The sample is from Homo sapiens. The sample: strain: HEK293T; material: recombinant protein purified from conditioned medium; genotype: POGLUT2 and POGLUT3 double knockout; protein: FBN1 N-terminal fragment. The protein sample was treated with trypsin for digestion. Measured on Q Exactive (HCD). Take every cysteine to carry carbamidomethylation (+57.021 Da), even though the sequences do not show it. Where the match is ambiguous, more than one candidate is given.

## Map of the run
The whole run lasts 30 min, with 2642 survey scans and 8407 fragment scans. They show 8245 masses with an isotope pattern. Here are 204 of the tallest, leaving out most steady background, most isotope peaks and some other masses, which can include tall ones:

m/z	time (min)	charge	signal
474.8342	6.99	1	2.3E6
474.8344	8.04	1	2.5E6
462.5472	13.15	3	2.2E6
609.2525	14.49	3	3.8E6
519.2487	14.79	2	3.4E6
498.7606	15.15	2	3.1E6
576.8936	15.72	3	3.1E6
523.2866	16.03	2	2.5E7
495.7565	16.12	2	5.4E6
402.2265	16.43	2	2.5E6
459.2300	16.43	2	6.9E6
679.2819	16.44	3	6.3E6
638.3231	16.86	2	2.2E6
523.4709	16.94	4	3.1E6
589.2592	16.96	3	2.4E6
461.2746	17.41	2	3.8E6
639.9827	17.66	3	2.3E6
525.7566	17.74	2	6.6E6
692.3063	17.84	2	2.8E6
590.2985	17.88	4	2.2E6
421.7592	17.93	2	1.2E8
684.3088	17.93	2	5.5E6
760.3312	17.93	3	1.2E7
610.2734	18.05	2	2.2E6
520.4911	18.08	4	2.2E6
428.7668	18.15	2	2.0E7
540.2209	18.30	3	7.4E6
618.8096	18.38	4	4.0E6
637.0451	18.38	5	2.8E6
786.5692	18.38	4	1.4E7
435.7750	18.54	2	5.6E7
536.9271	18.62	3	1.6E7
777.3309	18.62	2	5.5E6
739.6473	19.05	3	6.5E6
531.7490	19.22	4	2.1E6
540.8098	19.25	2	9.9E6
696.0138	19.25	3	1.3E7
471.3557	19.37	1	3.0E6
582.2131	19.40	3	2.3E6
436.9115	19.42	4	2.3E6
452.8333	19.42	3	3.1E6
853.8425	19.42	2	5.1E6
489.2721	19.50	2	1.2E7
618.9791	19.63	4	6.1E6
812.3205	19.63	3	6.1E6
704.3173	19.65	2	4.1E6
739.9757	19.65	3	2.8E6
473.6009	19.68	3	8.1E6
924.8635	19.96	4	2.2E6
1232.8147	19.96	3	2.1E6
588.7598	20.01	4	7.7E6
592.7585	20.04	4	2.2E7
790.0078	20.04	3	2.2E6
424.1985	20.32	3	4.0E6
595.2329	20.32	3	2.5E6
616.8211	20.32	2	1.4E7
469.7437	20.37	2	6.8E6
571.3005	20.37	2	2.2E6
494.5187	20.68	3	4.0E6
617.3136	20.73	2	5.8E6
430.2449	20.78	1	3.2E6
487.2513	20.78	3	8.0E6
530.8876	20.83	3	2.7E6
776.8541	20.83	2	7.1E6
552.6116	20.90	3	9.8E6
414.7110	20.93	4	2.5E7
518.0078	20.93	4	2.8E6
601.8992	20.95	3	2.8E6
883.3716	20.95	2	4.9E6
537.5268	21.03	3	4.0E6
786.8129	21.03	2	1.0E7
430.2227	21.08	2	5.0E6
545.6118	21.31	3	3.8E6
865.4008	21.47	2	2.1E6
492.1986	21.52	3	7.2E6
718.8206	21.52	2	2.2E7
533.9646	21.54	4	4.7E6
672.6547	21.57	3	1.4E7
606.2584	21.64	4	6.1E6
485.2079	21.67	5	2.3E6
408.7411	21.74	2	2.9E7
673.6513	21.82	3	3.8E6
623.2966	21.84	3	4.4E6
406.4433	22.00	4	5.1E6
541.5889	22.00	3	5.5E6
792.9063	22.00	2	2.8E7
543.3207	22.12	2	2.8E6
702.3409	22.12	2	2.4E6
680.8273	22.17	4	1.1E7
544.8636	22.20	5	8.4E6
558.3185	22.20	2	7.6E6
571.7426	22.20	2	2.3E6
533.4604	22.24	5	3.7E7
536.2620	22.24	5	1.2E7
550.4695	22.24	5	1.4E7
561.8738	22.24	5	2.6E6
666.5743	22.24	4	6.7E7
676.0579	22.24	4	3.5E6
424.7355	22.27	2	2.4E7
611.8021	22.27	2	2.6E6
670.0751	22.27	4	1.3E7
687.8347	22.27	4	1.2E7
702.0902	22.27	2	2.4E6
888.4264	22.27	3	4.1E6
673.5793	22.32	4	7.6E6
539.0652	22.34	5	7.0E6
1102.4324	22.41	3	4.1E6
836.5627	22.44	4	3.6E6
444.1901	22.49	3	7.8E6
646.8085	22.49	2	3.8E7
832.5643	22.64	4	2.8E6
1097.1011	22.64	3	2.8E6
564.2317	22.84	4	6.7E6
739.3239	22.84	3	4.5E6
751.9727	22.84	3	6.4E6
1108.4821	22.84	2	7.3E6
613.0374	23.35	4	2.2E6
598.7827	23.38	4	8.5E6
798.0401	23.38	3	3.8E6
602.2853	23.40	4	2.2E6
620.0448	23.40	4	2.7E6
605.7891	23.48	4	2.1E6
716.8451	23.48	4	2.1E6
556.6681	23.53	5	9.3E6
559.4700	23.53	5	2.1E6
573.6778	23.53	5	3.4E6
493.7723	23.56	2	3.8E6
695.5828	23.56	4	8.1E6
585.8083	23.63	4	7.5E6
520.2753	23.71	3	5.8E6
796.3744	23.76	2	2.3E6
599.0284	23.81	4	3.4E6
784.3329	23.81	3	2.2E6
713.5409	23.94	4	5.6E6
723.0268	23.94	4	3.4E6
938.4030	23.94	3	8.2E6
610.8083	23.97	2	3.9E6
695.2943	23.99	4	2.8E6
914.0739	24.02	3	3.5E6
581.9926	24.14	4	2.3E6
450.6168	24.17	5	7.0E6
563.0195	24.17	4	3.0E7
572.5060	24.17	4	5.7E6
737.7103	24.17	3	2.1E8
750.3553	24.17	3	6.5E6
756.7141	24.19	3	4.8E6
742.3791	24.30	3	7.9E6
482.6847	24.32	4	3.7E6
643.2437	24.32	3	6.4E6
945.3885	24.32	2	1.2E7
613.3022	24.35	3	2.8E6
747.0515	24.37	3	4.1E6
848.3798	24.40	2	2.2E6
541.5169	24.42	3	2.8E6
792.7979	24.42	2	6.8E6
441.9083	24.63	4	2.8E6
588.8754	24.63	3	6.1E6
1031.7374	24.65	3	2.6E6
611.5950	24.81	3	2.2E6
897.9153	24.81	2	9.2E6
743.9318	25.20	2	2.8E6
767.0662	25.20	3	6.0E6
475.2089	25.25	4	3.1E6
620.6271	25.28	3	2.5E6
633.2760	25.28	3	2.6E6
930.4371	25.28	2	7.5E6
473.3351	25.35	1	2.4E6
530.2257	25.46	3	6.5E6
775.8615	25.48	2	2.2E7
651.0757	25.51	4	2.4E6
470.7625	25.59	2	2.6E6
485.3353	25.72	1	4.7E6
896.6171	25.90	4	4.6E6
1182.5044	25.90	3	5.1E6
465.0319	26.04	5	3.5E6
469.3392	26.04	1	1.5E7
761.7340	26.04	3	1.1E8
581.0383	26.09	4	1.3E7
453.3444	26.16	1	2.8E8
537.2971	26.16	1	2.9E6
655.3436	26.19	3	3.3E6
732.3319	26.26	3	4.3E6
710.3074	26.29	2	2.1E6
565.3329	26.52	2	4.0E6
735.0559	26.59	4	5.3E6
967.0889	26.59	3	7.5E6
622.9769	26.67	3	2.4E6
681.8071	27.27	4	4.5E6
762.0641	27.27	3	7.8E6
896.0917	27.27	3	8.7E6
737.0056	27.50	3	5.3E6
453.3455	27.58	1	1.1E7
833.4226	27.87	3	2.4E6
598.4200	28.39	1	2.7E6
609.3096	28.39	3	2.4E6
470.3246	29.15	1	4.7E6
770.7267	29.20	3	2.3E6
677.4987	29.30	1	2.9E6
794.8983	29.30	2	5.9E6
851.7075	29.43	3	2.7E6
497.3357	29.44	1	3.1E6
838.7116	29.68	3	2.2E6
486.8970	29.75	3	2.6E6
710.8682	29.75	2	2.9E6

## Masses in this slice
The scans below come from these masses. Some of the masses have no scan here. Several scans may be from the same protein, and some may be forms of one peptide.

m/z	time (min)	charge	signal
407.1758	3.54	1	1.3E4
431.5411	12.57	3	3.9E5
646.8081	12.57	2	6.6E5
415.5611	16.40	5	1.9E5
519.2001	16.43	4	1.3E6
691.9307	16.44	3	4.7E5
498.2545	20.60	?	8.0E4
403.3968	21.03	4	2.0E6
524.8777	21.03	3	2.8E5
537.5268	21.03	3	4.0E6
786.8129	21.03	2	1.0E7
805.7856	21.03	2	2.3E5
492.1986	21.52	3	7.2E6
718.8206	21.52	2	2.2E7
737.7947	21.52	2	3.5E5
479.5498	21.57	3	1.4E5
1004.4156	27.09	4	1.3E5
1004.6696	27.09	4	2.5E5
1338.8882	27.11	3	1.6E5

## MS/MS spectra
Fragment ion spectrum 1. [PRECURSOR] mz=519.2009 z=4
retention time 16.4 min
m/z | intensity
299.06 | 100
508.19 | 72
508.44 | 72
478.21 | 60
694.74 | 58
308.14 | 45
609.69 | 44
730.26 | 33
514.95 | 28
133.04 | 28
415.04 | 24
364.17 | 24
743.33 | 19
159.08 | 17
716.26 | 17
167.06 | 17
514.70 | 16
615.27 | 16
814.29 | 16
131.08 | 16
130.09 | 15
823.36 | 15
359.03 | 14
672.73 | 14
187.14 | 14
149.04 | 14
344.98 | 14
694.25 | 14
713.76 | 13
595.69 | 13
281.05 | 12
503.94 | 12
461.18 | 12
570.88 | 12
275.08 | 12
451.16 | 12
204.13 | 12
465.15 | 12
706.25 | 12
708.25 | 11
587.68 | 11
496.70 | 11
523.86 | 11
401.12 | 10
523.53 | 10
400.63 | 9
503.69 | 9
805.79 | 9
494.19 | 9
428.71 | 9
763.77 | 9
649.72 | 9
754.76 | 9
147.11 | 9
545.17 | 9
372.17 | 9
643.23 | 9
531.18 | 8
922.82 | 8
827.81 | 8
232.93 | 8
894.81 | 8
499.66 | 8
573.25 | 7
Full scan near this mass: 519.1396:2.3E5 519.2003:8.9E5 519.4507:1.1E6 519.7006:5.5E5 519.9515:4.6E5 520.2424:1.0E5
Rank 1: TGCTDINECEIGAHNCGK with a calcium ion in place of two protons (+37.947 Da); the site is not settled (0.90)
From: Fibrillin-1 (FBN1, P35555)
Marked peaks:
m/z 478.21: y4
m/z 308.14: y5^2
m/z 514.95: parent-NH3^4
m/z 133.04: imm. C(cam)
m/z 364.17: y3
m/z 743.33: y7
m/z 159.08: b2
m/z 514.70: parent-H2O^4
m/z 615.27: y5
m/z 131.08: a2
m/z 130.09: y1-NH3
m/z 713.76: y12^2
m/z 461.18: y4-NH3
m/z 204.13: y2
m/z 428.71: y8^2
m/z 147.11: y1
m/z 372.17: y7^2
m/z 827.81: y14^2
m/z 573.25: y10^2

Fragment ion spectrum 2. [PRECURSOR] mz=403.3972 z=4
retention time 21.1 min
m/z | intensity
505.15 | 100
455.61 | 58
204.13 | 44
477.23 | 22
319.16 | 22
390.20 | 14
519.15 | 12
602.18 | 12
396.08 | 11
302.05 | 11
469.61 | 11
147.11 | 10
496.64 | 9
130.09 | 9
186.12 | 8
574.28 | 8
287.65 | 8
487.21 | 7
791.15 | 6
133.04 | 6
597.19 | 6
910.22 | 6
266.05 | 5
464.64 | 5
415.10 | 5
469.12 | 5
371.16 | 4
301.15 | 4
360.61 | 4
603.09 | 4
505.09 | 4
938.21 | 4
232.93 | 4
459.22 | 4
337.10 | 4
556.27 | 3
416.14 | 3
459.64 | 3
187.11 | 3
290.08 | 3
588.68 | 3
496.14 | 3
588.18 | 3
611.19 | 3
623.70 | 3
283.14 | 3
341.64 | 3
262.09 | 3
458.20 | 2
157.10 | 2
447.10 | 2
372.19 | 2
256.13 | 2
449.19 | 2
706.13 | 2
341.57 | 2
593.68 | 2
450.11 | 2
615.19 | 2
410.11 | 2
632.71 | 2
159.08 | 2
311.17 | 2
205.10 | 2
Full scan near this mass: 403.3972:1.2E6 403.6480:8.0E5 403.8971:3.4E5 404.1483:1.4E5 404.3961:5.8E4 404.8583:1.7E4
Rank 1: CECDMGFVPSADGK and a calcium ion in place of two protons (+37.947 Da), position not fixed by the fragments (0.90)
From: Fibrillin-1 (FBN1, P35555)
Marked peaks:
m/z 204.13: y2
m/z 477.23: y5
m/z 319.16: y3
m/z 390.20: y4
m/z 147.11: y1
m/z 130.09: y1-NH3
m/z 186.12: y2-H2O
m/z 574.28: y6
m/z 287.65: y6^2
m/z 791.15: b6
m/z 133.04: a1
m/z 910.22: a7
m/z 371.16: int PSAD
m/z 301.15: y3-H2O
m/z 603.09: b4
m/z 938.21: b7
m/z 459.22: y5-H2O
m/z 556.27: y6-H2O
m/z 187.11: y2-NH3
m/z 290.08: b2
m/z 262.09: a2
m/z 372.19: y4-H2O
m/z 256.13: int PSA
m/z 450.11: b3

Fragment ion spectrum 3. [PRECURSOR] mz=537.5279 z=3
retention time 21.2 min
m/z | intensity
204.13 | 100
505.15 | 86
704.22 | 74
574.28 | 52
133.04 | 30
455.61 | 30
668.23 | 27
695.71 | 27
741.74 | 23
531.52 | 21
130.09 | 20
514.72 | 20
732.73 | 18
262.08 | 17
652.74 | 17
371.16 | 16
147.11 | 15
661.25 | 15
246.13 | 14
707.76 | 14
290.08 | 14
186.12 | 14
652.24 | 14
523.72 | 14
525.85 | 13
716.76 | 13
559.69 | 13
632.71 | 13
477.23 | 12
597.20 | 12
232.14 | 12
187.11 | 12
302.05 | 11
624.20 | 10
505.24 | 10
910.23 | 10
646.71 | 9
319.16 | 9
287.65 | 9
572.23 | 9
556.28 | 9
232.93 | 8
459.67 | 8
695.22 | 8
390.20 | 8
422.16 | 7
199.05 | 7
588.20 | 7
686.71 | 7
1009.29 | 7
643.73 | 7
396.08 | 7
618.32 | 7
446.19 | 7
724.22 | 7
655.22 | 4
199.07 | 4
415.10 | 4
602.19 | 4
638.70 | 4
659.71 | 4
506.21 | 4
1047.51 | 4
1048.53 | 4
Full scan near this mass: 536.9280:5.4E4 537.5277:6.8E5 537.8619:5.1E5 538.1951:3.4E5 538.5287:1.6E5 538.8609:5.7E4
Same neutral mass as scan 2, in a different charge state and at about the same time. Shared peaks include scan 2's b2, y1, y2, y3, y4, y5, y6 and y6^2.
Rank 1: CECDMGFVPSADGK plus a calcium ion in place of two protons (+37.947 Da), site not determined (0.90)
From: Fibrillin-1 (FBN1, P35555)
Marked peaks:
m/z 204.13: y2
m/z 574.28: y6
m/z 133.04: a1
m/z 531.52: parent-H2O^3
m/z 130.09: y1-NH3
m/z 262.08: a2
m/z 652.74: y12-NH3^2
m/z 371.16: int PSAD
m/z 147.11: y1
m/z 661.25: y12^2
m/z 290.08: b2
m/z 186.12: y2-H2O
m/z 652.24: y12-H2O^2
m/z 716.76: y13-H2O^2
m/z 477.23: y5
m/z 187.11: y2-NH3
m/z 319.16: y3
m/z 287.65: y6^2
m/z 572.23: y11-H2O^2
m/z 390.20: y4

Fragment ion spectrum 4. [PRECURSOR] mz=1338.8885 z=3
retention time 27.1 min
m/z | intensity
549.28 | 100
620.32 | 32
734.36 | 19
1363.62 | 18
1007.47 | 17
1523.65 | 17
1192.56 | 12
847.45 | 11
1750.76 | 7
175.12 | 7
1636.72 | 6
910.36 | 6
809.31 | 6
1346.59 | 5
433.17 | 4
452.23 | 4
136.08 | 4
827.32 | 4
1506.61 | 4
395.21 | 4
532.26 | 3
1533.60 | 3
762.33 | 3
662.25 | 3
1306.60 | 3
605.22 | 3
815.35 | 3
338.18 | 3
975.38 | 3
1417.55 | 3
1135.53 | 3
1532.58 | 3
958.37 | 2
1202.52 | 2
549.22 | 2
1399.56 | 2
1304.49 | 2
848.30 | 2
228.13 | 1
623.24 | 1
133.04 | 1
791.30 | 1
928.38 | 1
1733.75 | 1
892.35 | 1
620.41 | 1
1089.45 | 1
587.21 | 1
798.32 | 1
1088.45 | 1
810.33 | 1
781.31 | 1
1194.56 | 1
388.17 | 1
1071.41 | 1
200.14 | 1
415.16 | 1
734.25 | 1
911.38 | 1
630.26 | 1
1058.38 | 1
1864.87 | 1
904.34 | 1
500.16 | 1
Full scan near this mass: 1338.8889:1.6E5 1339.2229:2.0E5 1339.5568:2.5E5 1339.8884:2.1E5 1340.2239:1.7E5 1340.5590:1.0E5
Rank 1: EGYTGDGFTCTDLDECSENLNLCGNGQCLNAPGGYR (0.99)
From: Fibrillin-1 (FBN1, P35555)
Marked peaks:
m/z 549.28: y5
m/z 620.32: y6
m/z 734.36: y7
m/z 1363.62: y13
m/z 1007.47: y9
m/z 1523.65: y14
m/z 1192.56: y11
m/z 847.45: y8
m/z 1750.76: y16
m/z 175.12: y1
m/z 1636.72: y15
m/z 910.36: b9-H2O
m/z 809.31: b8-H2O
m/z 1346.59: y13-NH3
m/z 433.17: b4-H2O
m/z 452.23: y4
m/z 136.08: imm. Y
m/z 827.32: b8
m/z 1506.61: y14-NH3
m/z 395.21: y3
m/z 532.26: y5-NH3
m/z 762.33: y14^2
m/z 662.25: b7-H2O
m/z 1306.60: y12
m/z 605.22: b6-H2O
m/z 338.18: y2
m/z 1417.55: b13
m/z 1135.53: y10
m/z 1532.58: b14
m/z 1399.56: b13-H2O
m/z 1304.49: b12
m/z 228.13: int NL
m/z 623.24: b6
m/z 133.04: imm. C(cam)
m/z 928.38: b9
m/z 1733.75: y16-NH3
m/z 388.17: int NLC
m/z 200.14: int NL-CO

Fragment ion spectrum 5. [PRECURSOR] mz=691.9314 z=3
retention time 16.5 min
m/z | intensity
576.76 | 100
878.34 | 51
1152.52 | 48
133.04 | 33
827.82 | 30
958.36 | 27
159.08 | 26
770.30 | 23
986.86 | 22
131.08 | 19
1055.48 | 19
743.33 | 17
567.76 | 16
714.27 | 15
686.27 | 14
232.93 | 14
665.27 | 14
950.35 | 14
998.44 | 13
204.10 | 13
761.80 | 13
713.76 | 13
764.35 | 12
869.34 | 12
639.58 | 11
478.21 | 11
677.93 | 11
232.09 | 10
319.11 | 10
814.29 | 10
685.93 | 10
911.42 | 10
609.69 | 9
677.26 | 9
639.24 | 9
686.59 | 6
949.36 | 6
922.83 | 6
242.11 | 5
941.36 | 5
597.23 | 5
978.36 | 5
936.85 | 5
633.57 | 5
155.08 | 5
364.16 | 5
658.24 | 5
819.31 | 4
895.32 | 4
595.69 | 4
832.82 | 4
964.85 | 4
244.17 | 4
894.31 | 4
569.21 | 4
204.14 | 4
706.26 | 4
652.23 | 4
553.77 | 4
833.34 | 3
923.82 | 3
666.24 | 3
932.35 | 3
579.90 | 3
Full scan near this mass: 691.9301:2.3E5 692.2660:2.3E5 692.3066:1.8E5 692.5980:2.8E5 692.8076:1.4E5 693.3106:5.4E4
The same neutral mass as scan 1, in a different charge state and at about the same time. A modification may sit on another residue here, which would move the fragments between the two sites. Recurring here: that scan's b2, y2, y3, y4, y7, y12^2 and y14^2.
Rank 1: TGCTDINECEIGAHNCGK, carrying a calcium ion in place of two protons (+37.947 Da) at an undetermined site (0.90)
From: Fibrillin-1 (FBN1, P35555)
Marked peaks:
m/z 878.34: y15^2
m/z 133.04: imm. C(cam)
m/z 827.82: y14^2
m/z 958.36: y16^2
m/z 159.08: b2
m/z 770.30: y13^2
m/z 986.86: y17^2
m/z 131.08: a2
m/z 743.33: y7
m/z 714.27: y12^2 13C
m/z 761.80: y13-NH3^2
m/z 713.76: y12^2
m/z 869.34: y15-H2O^2
m/z 639.58: y16^3 13C
m/z 478.21: y4
m/z 319.11: b3
m/z 685.93: parent-H2O^3
m/z 639.24: y16^3
m/z 949.36: y16-H2O^2
m/z 978.36: y17-NH3^2
m/z 364.16: y3
m/z 658.24: y17^3
m/z 819.31: y14-NH3^2
m/z 204.14: y2

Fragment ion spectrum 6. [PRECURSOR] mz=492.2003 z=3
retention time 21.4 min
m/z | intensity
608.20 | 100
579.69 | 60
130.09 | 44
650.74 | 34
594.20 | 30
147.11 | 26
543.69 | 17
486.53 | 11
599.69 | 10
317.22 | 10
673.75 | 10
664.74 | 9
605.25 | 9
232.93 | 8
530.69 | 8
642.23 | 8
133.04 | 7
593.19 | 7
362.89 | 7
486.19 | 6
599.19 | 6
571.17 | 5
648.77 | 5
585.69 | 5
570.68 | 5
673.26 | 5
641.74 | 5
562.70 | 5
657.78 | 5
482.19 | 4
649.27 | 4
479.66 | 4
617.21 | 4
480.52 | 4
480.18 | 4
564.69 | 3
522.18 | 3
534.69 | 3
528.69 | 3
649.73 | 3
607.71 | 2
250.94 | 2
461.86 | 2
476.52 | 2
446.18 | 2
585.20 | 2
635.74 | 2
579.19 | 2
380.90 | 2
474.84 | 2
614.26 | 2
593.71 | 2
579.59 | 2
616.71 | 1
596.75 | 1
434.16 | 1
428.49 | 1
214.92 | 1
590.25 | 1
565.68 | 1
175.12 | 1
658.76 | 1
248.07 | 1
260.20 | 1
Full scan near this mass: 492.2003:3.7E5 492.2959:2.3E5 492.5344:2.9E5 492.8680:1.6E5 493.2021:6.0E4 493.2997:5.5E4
Rank 1: no confident match

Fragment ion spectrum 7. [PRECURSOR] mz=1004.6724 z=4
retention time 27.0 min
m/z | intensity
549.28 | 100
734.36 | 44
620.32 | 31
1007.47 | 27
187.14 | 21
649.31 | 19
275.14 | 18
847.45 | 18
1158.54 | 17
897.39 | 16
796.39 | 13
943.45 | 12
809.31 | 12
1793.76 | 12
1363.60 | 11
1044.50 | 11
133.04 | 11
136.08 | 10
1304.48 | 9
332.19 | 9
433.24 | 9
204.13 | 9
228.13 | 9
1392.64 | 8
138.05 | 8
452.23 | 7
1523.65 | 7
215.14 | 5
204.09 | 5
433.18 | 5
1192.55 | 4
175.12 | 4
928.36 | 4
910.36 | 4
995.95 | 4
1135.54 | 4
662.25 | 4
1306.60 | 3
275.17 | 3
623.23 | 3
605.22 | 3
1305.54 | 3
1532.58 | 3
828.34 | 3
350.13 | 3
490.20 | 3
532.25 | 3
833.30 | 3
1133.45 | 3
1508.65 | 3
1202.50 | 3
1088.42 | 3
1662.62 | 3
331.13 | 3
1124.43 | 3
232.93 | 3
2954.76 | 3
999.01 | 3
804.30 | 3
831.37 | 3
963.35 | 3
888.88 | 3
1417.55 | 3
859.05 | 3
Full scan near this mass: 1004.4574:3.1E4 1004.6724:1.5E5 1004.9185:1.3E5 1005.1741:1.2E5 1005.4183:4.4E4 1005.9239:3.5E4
Rank 1: EGYTGDGFTCTDLDECSENLNLCGNGQCLNAPGGYR as its M+1 isotope (0.80)
From: Fibrillin-1 (FBN1, P35555), if the peptide is right
Marked peaks:
m/z 549.28: y5
m/z 734.36: y7
m/z 620.32: y6
m/z 1007.47: y9
m/z 275.14: y5^2
m/z 847.45: y8
m/z 809.31: b8-H2O
m/z 1363.60: y13
m/z 133.04: imm. C(cam)
m/z 136.08: imm. Y
m/z 1304.48: b12
m/z 228.13: int NL
m/z 452.23: y4
m/z 1523.65: y14
m/z 433.18: b4-H2O
m/z 1192.55: y11
m/z 175.12: y1
m/z 928.36: b9
m/z 910.36: b9-H2O
m/z 1135.54: y10
m/z 662.25: b7-H2O
m/z 1306.60: y12
m/z 623.23: b6
m/z 605.22: b6-H2O
m/z 1532.58: b14
m/z 350.13: b3
m/z 490.20: b5-H2O
m/z 532.25: y5-NH3
m/z 331.13: int SEN
m/z 1417.55: b13

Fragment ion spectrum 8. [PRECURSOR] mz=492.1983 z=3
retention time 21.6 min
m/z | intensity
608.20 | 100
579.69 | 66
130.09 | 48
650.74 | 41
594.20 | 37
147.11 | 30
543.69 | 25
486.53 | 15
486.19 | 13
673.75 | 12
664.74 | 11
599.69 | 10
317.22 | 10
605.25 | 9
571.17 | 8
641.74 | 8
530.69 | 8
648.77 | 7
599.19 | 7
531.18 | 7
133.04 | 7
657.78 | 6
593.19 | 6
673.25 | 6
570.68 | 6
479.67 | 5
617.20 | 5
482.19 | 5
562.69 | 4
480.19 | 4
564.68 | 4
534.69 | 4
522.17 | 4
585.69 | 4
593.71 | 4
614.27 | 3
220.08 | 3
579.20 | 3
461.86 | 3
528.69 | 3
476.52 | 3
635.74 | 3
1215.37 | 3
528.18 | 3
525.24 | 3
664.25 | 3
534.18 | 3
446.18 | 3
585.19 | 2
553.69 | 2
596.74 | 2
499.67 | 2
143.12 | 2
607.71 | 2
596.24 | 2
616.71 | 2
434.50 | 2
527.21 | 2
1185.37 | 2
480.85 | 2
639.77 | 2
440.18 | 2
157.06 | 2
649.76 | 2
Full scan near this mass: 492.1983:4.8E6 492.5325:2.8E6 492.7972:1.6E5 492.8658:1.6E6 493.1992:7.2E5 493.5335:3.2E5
Rank 1: CSCSPGWIGDGIK with a calcium ion in place of two protons (+37.947 Da); the site is not settled (0.90)
From: Fibrillin-1 (FBN1, P35555)
Marked peaks:
m/z 130.09: y1-NH3
m/z 147.11: y1
m/z 486.53: parent-NH3^3
m/z 486.19: parent-H2O^3
m/z 317.22: y3
m/z 605.25: y11-H2O^2
m/z 648.77: y12-H2O^2
m/z 133.04: a1
m/z 657.78: y12^2
m/z 614.27: y11^2
m/z 220.08: a2
m/z 1215.37: b11
m/z 525.24: y10-H2O^2
m/z 527.21: y5

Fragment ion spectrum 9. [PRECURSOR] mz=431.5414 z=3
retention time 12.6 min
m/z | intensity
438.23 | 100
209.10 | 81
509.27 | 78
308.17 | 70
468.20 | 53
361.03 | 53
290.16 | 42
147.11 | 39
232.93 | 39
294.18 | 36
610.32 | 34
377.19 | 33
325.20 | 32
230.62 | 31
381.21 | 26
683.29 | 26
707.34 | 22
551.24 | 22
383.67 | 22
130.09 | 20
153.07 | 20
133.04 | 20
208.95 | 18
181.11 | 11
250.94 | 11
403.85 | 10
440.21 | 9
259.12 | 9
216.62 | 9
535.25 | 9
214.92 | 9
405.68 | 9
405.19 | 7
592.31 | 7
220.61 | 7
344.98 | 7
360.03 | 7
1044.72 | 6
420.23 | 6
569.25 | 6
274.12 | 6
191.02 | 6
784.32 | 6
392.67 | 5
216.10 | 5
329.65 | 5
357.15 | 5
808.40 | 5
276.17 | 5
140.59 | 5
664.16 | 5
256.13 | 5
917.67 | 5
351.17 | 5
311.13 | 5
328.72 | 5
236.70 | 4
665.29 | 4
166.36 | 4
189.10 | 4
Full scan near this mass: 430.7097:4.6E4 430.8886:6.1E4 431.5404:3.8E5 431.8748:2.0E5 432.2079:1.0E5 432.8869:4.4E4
Rank 1: HAVCTNTAGSFK (0.99)
From: Fibrillin-1 (FBN1, P35555)
Marked peaks:
m/z 438.23: y4
m/z 209.10: b2
m/z 509.27: y5
m/z 308.17: b3
m/z 468.20: b4
m/z 290.16: b3-H2O
m/z 147.11: y1
m/z 294.18: y2
m/z 610.32: y6
m/z 381.21: y3
m/z 683.29: b6
m/z 707.34: y7-NH3
m/z 551.24: b5-H2O
m/z 383.67: b7-H2O^2
m/z 130.09: y1-NH3
m/z 133.04: imm. C(cam)
m/z 181.11: a2
m/z 440.21: a4
m/z 592.31: y6-H2O
m/z 420.23: y4-H2O
m/z 569.25: b5
m/z 392.67: b7^2
m/z 216.10: int TN
m/z 276.17: y2-H2O
m/z 665.29: b6-H2O

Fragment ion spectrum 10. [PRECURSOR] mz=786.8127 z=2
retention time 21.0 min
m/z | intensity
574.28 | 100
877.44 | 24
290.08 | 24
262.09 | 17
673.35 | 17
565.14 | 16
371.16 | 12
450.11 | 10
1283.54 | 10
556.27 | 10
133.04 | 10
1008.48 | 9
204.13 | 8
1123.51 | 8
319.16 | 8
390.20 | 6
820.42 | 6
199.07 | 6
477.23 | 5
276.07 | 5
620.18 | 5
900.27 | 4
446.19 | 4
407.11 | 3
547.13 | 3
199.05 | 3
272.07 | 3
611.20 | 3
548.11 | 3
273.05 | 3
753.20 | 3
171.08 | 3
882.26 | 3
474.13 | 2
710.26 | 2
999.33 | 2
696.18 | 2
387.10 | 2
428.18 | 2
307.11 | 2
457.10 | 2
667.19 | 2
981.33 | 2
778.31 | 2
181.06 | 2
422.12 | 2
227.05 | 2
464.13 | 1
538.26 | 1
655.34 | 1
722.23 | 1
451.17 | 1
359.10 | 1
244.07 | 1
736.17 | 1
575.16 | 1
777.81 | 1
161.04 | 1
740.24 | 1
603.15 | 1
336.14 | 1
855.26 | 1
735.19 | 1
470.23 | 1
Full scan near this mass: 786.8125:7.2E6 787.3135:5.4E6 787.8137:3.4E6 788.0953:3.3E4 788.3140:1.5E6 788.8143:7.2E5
Against scan 2, this peptide measures about 37.95 Da lighter. The peaks in common include that scan's b2, b3, y2, y3, y4, y5 and y6. Moved by the same mass: scan 2's b4 to 565.14, b6 to 753.20, b7 to 900.27.
Rank 1: CECDMGFVPSADGK (0.99)
From: Fibrillin-1 (FBN1, P35555)
Marked peaks:
m/z 574.28: y6
m/z 877.44: y9
m/z 290.08: b2
m/z 262.09: a2
m/z 673.35: y7
m/z 565.14: b4
m/z 371.16: int PSAD
m/z 450.11: b3
m/z 1283.54: y12
m/z 556.27: y6-H2O
m/z 133.04: a1
m/z 1008.48: y10
m/z 204.13: y2
m/z 1123.51: y11
m/z 319.16: y3
m/z 390.20: y4
m/z 820.42: y8
m/z 477.23: y5
m/z 276.07: int CD
m/z 900.27: b7
m/z 407.11: int CDM
m/z 547.13: b4-H2O
m/z 272.07: b2-H2O
m/z 753.20: b6
m/z 882.26: b7-H2O
m/z 999.33: b8
m/z 696.18: b5
m/z 428.18: int PSADG
m/z 981.33: b8-H2O
m/z 778.31: parent-H2O^2 13C
m/z 422.12: a3
m/z 464.13: int CDMG
m/z 655.34: y7-H2O
m/z 451.17: int DMGF
m/z 777.81: parent-H2O^2
m/z 336.14: int MGF
m/z 735.19: b6-H2O

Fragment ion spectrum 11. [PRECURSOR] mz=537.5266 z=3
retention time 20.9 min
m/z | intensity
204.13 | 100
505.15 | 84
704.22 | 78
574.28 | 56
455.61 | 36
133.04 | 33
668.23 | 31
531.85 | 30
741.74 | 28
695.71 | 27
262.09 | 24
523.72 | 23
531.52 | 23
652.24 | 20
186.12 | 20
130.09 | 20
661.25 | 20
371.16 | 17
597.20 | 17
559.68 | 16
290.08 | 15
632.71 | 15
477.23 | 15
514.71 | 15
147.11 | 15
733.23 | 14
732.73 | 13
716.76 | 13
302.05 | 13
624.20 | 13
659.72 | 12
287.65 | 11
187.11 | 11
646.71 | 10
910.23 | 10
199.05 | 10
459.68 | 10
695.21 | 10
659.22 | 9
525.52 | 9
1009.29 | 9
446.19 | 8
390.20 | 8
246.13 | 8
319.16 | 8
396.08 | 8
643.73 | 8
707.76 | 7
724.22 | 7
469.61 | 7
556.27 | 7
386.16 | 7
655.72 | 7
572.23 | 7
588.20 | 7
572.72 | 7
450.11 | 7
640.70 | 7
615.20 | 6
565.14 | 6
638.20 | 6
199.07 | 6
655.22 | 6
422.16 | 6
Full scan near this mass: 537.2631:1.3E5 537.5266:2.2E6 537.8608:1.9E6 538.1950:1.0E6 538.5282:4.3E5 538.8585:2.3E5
The same neutral mass and time as scan 2, whose b2, b3, y2, y3, y4, y5, y6 and y6^2 are here too. So this is probably the same peptide, though this scan can't settle it alone.
Rank 1: unknown

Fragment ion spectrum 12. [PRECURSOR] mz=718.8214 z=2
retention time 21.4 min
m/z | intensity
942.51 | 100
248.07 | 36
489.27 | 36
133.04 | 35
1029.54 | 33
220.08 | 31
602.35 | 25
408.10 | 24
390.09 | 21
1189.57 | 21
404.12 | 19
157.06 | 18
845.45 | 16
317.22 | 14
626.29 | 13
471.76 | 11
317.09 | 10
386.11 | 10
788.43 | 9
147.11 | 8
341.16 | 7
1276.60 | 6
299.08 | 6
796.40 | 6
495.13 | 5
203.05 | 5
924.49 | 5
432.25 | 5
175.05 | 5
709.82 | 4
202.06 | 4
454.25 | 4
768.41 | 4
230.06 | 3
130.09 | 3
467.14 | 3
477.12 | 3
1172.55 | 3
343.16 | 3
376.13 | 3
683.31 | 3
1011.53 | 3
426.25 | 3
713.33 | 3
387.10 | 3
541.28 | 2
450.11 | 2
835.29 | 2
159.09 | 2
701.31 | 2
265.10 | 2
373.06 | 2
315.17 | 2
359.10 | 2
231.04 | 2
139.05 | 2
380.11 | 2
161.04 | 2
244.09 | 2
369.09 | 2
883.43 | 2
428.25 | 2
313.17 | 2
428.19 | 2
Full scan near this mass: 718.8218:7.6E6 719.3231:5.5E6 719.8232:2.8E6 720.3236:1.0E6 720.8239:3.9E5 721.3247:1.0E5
Relative to scan 8, the neutral mass is about 37.94 Da lighter. The peaks in common include that scan's y1 and y3. Shifted by that mass: that scan's y5 to 489.27.
Rank 1: CSCSPGWIGDGIK (0.99)
From: Fibrillin-1 (FBN1, P35555)
Marked peaks:
m/z 942.51: y9
m/z 248.07: b2
m/z 489.27: y5
m/z 133.04: a1
m/z 1029.54: y10
m/z 220.08: a2
m/z 602.35: y6
m/z 408.10: b3
m/z 390.09: b3-H2O
m/z 1189.57: y11
m/z 845.45: y8
m/z 317.22: y3
m/z 626.29: int PGWIGD
m/z 471.76: y9^2
m/z 788.43: y7
m/z 147.11: y1
m/z 341.16: int PGW
m/z 1276.60: y12
m/z 495.13: b4
m/z 924.49: y9-H2O
m/z 432.25: y4
m/z 709.82: parent-H2O^2
m/z 454.25: int PGWI
m/z 230.06: b2-H2O
m/z 130.09: y1-NH3
m/z 467.14: a4
m/z 477.12: b4-H2O
m/z 1172.55: y11-NH3
m/z 343.16: int IGDG
m/z 1011.53: y10-H2O
m/z 835.29: b7
m/z 159.09: imm. W
m/z 380.11: a3
m/z 428.19: int SPGW

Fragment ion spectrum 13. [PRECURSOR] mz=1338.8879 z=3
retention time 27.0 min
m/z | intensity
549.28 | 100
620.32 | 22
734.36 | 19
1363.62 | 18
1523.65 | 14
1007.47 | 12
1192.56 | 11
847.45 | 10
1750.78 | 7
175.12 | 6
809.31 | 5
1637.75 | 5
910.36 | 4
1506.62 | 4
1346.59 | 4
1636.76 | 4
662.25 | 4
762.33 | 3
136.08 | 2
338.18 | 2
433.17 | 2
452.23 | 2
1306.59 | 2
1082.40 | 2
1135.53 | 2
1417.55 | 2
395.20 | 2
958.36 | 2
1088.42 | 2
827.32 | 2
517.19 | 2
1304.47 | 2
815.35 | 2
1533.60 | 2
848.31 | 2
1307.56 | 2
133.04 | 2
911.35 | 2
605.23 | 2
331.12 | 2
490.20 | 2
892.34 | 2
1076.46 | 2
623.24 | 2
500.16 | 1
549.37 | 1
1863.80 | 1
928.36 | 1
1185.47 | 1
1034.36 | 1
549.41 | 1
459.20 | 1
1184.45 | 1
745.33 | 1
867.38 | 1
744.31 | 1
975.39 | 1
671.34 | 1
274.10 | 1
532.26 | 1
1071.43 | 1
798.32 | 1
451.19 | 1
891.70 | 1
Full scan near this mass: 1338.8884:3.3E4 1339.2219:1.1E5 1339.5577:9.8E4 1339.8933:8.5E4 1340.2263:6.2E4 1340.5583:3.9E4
The same precursor as scan 4 and at about the same time. The peaks in common include scan 4's y9, y10, y11, y12, y13, y14, y14^2 and y16.
Rank 1: EGYTGDGFTCTDLDECSENLNLCGNGQCLNAPGGYR (0.99)
From: Fibrillin-1 (FBN1, P35555)
Marked peaks:
m/z 549.28: y5
m/z 620.32: y6
m/z 734.36: y7
m/z 1363.62: y13
m/z 1523.65: y14
m/z 1007.47: y9
m/z 1192.56: y11
m/z 847.45: y8
m/z 1750.78: y16
m/z 175.12: y1
m/z 809.31: b8-H2O
m/z 1637.75: y15 13C
m/z 910.36: b9-H2O
m/z 1506.62: y14-NH3
m/z 1346.59: y13-NH3
m/z 1636.76: y15
m/z 662.25: b7-H2O
m/z 762.33: y14^2
m/z 136.08: imm. Y
m/z 338.18: y2
m/z 433.17: b4-H2O
m/z 452.23: y4
m/z 1306.59: y12
m/z 1135.53: y10
m/z 1417.55: b13
m/z 395.20: y3
m/z 1088.42: b10
m/z 827.32: b8
m/z 1304.47: b12
m/z 133.04: imm. C(cam)
m/z 605.23: b6-H2O
m/z 331.12: int SEN
m/z 490.20: b5-H2O
m/z 623.24: b6
m/z 928.36: b9
m/z 459.20: int GQCL
m/z 867.38: y16-NH3^2
m/z 274.10: int TGD
m/z 532.26: y5-NH3
m/z 451.19: b4

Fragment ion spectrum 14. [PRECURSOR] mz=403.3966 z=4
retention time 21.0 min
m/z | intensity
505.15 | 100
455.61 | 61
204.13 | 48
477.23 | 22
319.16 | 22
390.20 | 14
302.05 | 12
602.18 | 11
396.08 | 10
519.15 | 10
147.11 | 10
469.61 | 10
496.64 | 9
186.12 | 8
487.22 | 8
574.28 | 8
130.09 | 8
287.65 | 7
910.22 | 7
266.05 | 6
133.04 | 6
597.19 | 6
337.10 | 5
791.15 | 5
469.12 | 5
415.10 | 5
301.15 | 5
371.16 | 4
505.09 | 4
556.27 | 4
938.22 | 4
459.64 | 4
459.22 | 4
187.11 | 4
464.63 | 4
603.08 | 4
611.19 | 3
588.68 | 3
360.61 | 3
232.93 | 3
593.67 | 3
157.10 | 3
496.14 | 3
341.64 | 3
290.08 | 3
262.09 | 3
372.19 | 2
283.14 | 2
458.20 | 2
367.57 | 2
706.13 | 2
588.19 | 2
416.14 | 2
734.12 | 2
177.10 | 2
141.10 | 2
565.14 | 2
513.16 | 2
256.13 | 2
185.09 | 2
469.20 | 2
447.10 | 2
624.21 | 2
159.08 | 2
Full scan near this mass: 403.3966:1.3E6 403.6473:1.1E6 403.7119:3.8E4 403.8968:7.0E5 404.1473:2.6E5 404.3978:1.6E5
The same precursor as scan 2 and at about the same time. Shared peaks include scan 2's b7, y1, y2, y3, y4, y5, y6 and y6^2.
Rank 1: CECDMGFVPSADGK, carrying a calcium ion in place of two protons (+37.947 Da) at an undetermined site (0.90)
From: Fibrillin-1 (FBN1, P35555)
Marked peaks:
m/z 204.13: y2
m/z 477.23: y5
m/z 319.16: y3
m/z 390.20: y4
m/z 147.11: y1
m/z 186.12: y2-H2O
m/z 574.28: y6
m/z 130.09: y1-NH3
m/z 287.65: y6^2
m/z 910.22: a7
m/z 133.04: a1
m/z 791.15: b6
m/z 301.15: y3-H2O
m/z 371.16: int PSAD
m/z 556.27: y6-H2O
m/z 938.22: b7
m/z 459.22: y5-H2O
m/z 187.11: y2-NH3
m/z 603.08: b4
m/z 290.08: b2
m/z 262.09: a2
m/z 372.19: y4-H2O
m/z 706.13: a5
m/z 734.12: b5
m/z 256.13: int PSA

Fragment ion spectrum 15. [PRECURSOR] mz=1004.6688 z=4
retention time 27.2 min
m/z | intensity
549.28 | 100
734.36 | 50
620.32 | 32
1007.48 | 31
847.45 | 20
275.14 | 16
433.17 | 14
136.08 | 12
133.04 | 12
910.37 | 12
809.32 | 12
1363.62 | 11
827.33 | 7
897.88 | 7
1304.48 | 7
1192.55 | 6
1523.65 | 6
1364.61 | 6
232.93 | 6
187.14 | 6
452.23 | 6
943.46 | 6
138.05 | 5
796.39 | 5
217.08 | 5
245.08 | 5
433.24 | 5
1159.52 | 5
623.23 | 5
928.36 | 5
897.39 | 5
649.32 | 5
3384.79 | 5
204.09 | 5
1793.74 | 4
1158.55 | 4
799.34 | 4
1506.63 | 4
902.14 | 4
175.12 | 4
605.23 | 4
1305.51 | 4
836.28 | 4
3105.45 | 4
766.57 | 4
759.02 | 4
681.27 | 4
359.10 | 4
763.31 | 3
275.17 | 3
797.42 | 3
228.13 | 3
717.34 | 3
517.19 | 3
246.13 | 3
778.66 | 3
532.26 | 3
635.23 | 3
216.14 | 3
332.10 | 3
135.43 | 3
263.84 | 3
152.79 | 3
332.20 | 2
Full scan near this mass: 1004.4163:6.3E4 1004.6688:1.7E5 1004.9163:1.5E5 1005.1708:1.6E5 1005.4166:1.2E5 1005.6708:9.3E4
Rank 1: EGYTGDGFTCTDLDECSENLNLCGNGQCLNAPGGYR as its M+1 isotope (0.85)
From: Fibrillin-1 (FBN1, P35555)
Marked peaks:
m/z 549.28: y5
m/z 734.36: y7
m/z 620.32: y6
m/z 1007.48: y9
m/z 847.45: y8
m/z 275.14: y5^2
m/z 433.17: b4-H2O
m/z 136.08: imm. Y
m/z 133.04: imm. C(cam)
m/z 910.37: b9-H2O
m/z 809.32: b8-H2O
m/z 1363.62: y13
m/z 827.33: b8
m/z 1304.48: b12
m/z 1192.55: y11
m/z 1523.65: y14
m/z 452.23: y4
m/z 217.08: int TD
m/z 245.08: int DE
m/z 623.23: b6
m/z 928.36: b9
m/z 1506.63: y14-NH3
m/z 175.12: y1
m/z 605.23: b6-H2O
m/z 228.13: int NL
m/z 717.34: y7-NH3
m/z 532.26: y5-NH3
m/z 332.10: int CGN

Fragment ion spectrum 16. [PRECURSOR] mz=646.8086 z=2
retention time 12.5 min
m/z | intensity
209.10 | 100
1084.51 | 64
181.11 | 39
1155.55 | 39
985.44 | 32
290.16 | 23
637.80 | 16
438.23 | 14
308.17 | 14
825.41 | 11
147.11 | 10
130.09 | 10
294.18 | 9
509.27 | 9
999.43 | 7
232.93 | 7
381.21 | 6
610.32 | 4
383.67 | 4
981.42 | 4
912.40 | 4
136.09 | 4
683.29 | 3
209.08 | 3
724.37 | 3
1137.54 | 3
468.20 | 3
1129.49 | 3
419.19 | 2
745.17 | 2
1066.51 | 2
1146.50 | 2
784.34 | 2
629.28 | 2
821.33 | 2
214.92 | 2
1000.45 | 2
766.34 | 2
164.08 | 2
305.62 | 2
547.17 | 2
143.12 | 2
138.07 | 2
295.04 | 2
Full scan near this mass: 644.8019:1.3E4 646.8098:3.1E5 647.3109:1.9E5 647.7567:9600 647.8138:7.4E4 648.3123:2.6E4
The same neutral mass as scan 9, in a different charge state and at about the same time. Shared peaks include that scan's b4, b6, y1, y2, y3, y4, y5 and y6.
Rank 1: HAVCTNTAGSFK (0.99)
From: Fibrillin-1 (FBN1, P35555)
Marked peaks:
m/z 209.10: b2
m/z 1084.51: y10
m/z 181.11: a2
m/z 1155.55: y11
m/z 985.44: y9
m/z 290.16: b3-H2O
m/z 637.80: parent-H2O^2
m/z 438.23: y4
m/z 308.17: b3
m/z 825.41: y8
m/z 147.11: y1
m/z 130.09: y1-NH3
m/z 294.18: y2
m/z 509.27: y5
m/z 999.43: b10
m/z 381.21: y3
m/z 610.32: y6
m/z 383.67: b7-H2O^2
m/z 981.42: b10-H2O
m/z 912.40: b9
m/z 683.29: b6
m/z 724.37: y7
m/z 1137.54: y11-H2O
m/z 468.20: b4
m/z 1129.49: b11-NH3
m/z 419.19: b8-H2O^2
m/z 1066.51: y10-H2O
m/z 1146.50: b11
m/z 784.34: b7
m/z 766.34: b7-H2O

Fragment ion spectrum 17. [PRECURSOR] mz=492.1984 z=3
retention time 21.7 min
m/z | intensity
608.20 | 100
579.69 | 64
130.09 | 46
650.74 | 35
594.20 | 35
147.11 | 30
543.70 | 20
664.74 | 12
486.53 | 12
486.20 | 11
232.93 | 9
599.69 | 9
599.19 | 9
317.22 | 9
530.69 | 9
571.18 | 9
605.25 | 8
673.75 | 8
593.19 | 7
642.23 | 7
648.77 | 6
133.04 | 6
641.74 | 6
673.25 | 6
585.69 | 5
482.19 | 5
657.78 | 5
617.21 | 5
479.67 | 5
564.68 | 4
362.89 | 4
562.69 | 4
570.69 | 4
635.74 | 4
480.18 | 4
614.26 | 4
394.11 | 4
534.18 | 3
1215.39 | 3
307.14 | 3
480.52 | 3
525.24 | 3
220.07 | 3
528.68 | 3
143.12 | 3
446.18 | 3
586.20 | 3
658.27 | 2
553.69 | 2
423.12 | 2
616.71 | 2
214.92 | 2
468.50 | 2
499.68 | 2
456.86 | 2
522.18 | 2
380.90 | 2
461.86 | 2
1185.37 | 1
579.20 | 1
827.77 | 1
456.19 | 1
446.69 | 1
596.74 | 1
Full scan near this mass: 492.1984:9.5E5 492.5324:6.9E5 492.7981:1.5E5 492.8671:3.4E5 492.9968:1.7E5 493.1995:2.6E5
The same neutral mass and time as scan 8, whose b11, y3, y11^2 and y12^2 are here too. So it is probably the same peptide, though this scan can't settle it alone.
Rank 1: unknown

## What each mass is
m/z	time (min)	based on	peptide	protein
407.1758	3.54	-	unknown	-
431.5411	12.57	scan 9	HAVCTNTAGSFK	FBN1
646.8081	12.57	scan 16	HAVCTNTAGSFK	FBN1
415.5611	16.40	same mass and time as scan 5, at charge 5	TGCTDINECEIGAHNCGK with a calcium ion in place of two protons (+37.947 Da); the site is not settled	FBN1
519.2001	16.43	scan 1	TGCTDINECEIGAHNCGK with a calcium ion in place of two protons (+37.947 Da); the site is not settled	FBN1
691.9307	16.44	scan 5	TGCTDINECEIGAHNCGK + a calcium ion in place of two protons (+37.947 Da) (site open)	FBN1
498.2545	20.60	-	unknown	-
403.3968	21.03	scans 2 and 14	CECDMGFVPSADGK with a calcium ion in place of two protons (+37.947 Da); the site is not settled	FBN1
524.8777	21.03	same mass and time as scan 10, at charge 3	CECDMGFVPSADGK	FBN1
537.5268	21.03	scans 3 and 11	CECDMGFVPSADGK plus a calcium ion in place of two protons (+37.947 Da), site not determined	FBN1
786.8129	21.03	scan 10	CECDMGFVPSADGK	FBN1
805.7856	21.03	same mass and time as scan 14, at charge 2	CECDMGFVPSADGK and a calcium ion in place of two protons (+37.947 Da), position not fixed by the fragments	FBN1
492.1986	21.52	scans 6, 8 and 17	CSCSPGWIGDGIK, carrying a calcium ion in place of two protons (+37.947 Da) at an undetermined site	FBN1
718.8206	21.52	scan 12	CSCSPGWIGDGIK	FBN1
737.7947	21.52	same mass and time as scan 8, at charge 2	CSCSPGWIGDGIK and a calcium ion in place of two protons (+37.947 Da), position not fixed by the fragments	FBN1
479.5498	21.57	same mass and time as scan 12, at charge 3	CSCSPGWIGDGIK	FBN1
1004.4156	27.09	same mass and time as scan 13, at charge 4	EGYTGDGFTCTDLDECSENLNLCGNGQCLNAPGGYR	FBN1
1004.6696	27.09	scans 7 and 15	EGYTGDGFTCTDLDECSENLNLCGNGQCLNAPGGYR as its M+1 isotope	FBN1
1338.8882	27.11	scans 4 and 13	EGYTGDGFTCTDLDECSENLNLCGNGQCLNAPGGYR	FBN1

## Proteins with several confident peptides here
- Scans 1, 2, 3, 4, 5, 8, 9, 10, 12, 13, 14, 15 and 16: 5 peptides of Fibrillin-1 (FBN1, P35555). These scans cover residues 1318-1360 and 1393-1442 of its 2871 residues. Scan 7 may belong here too.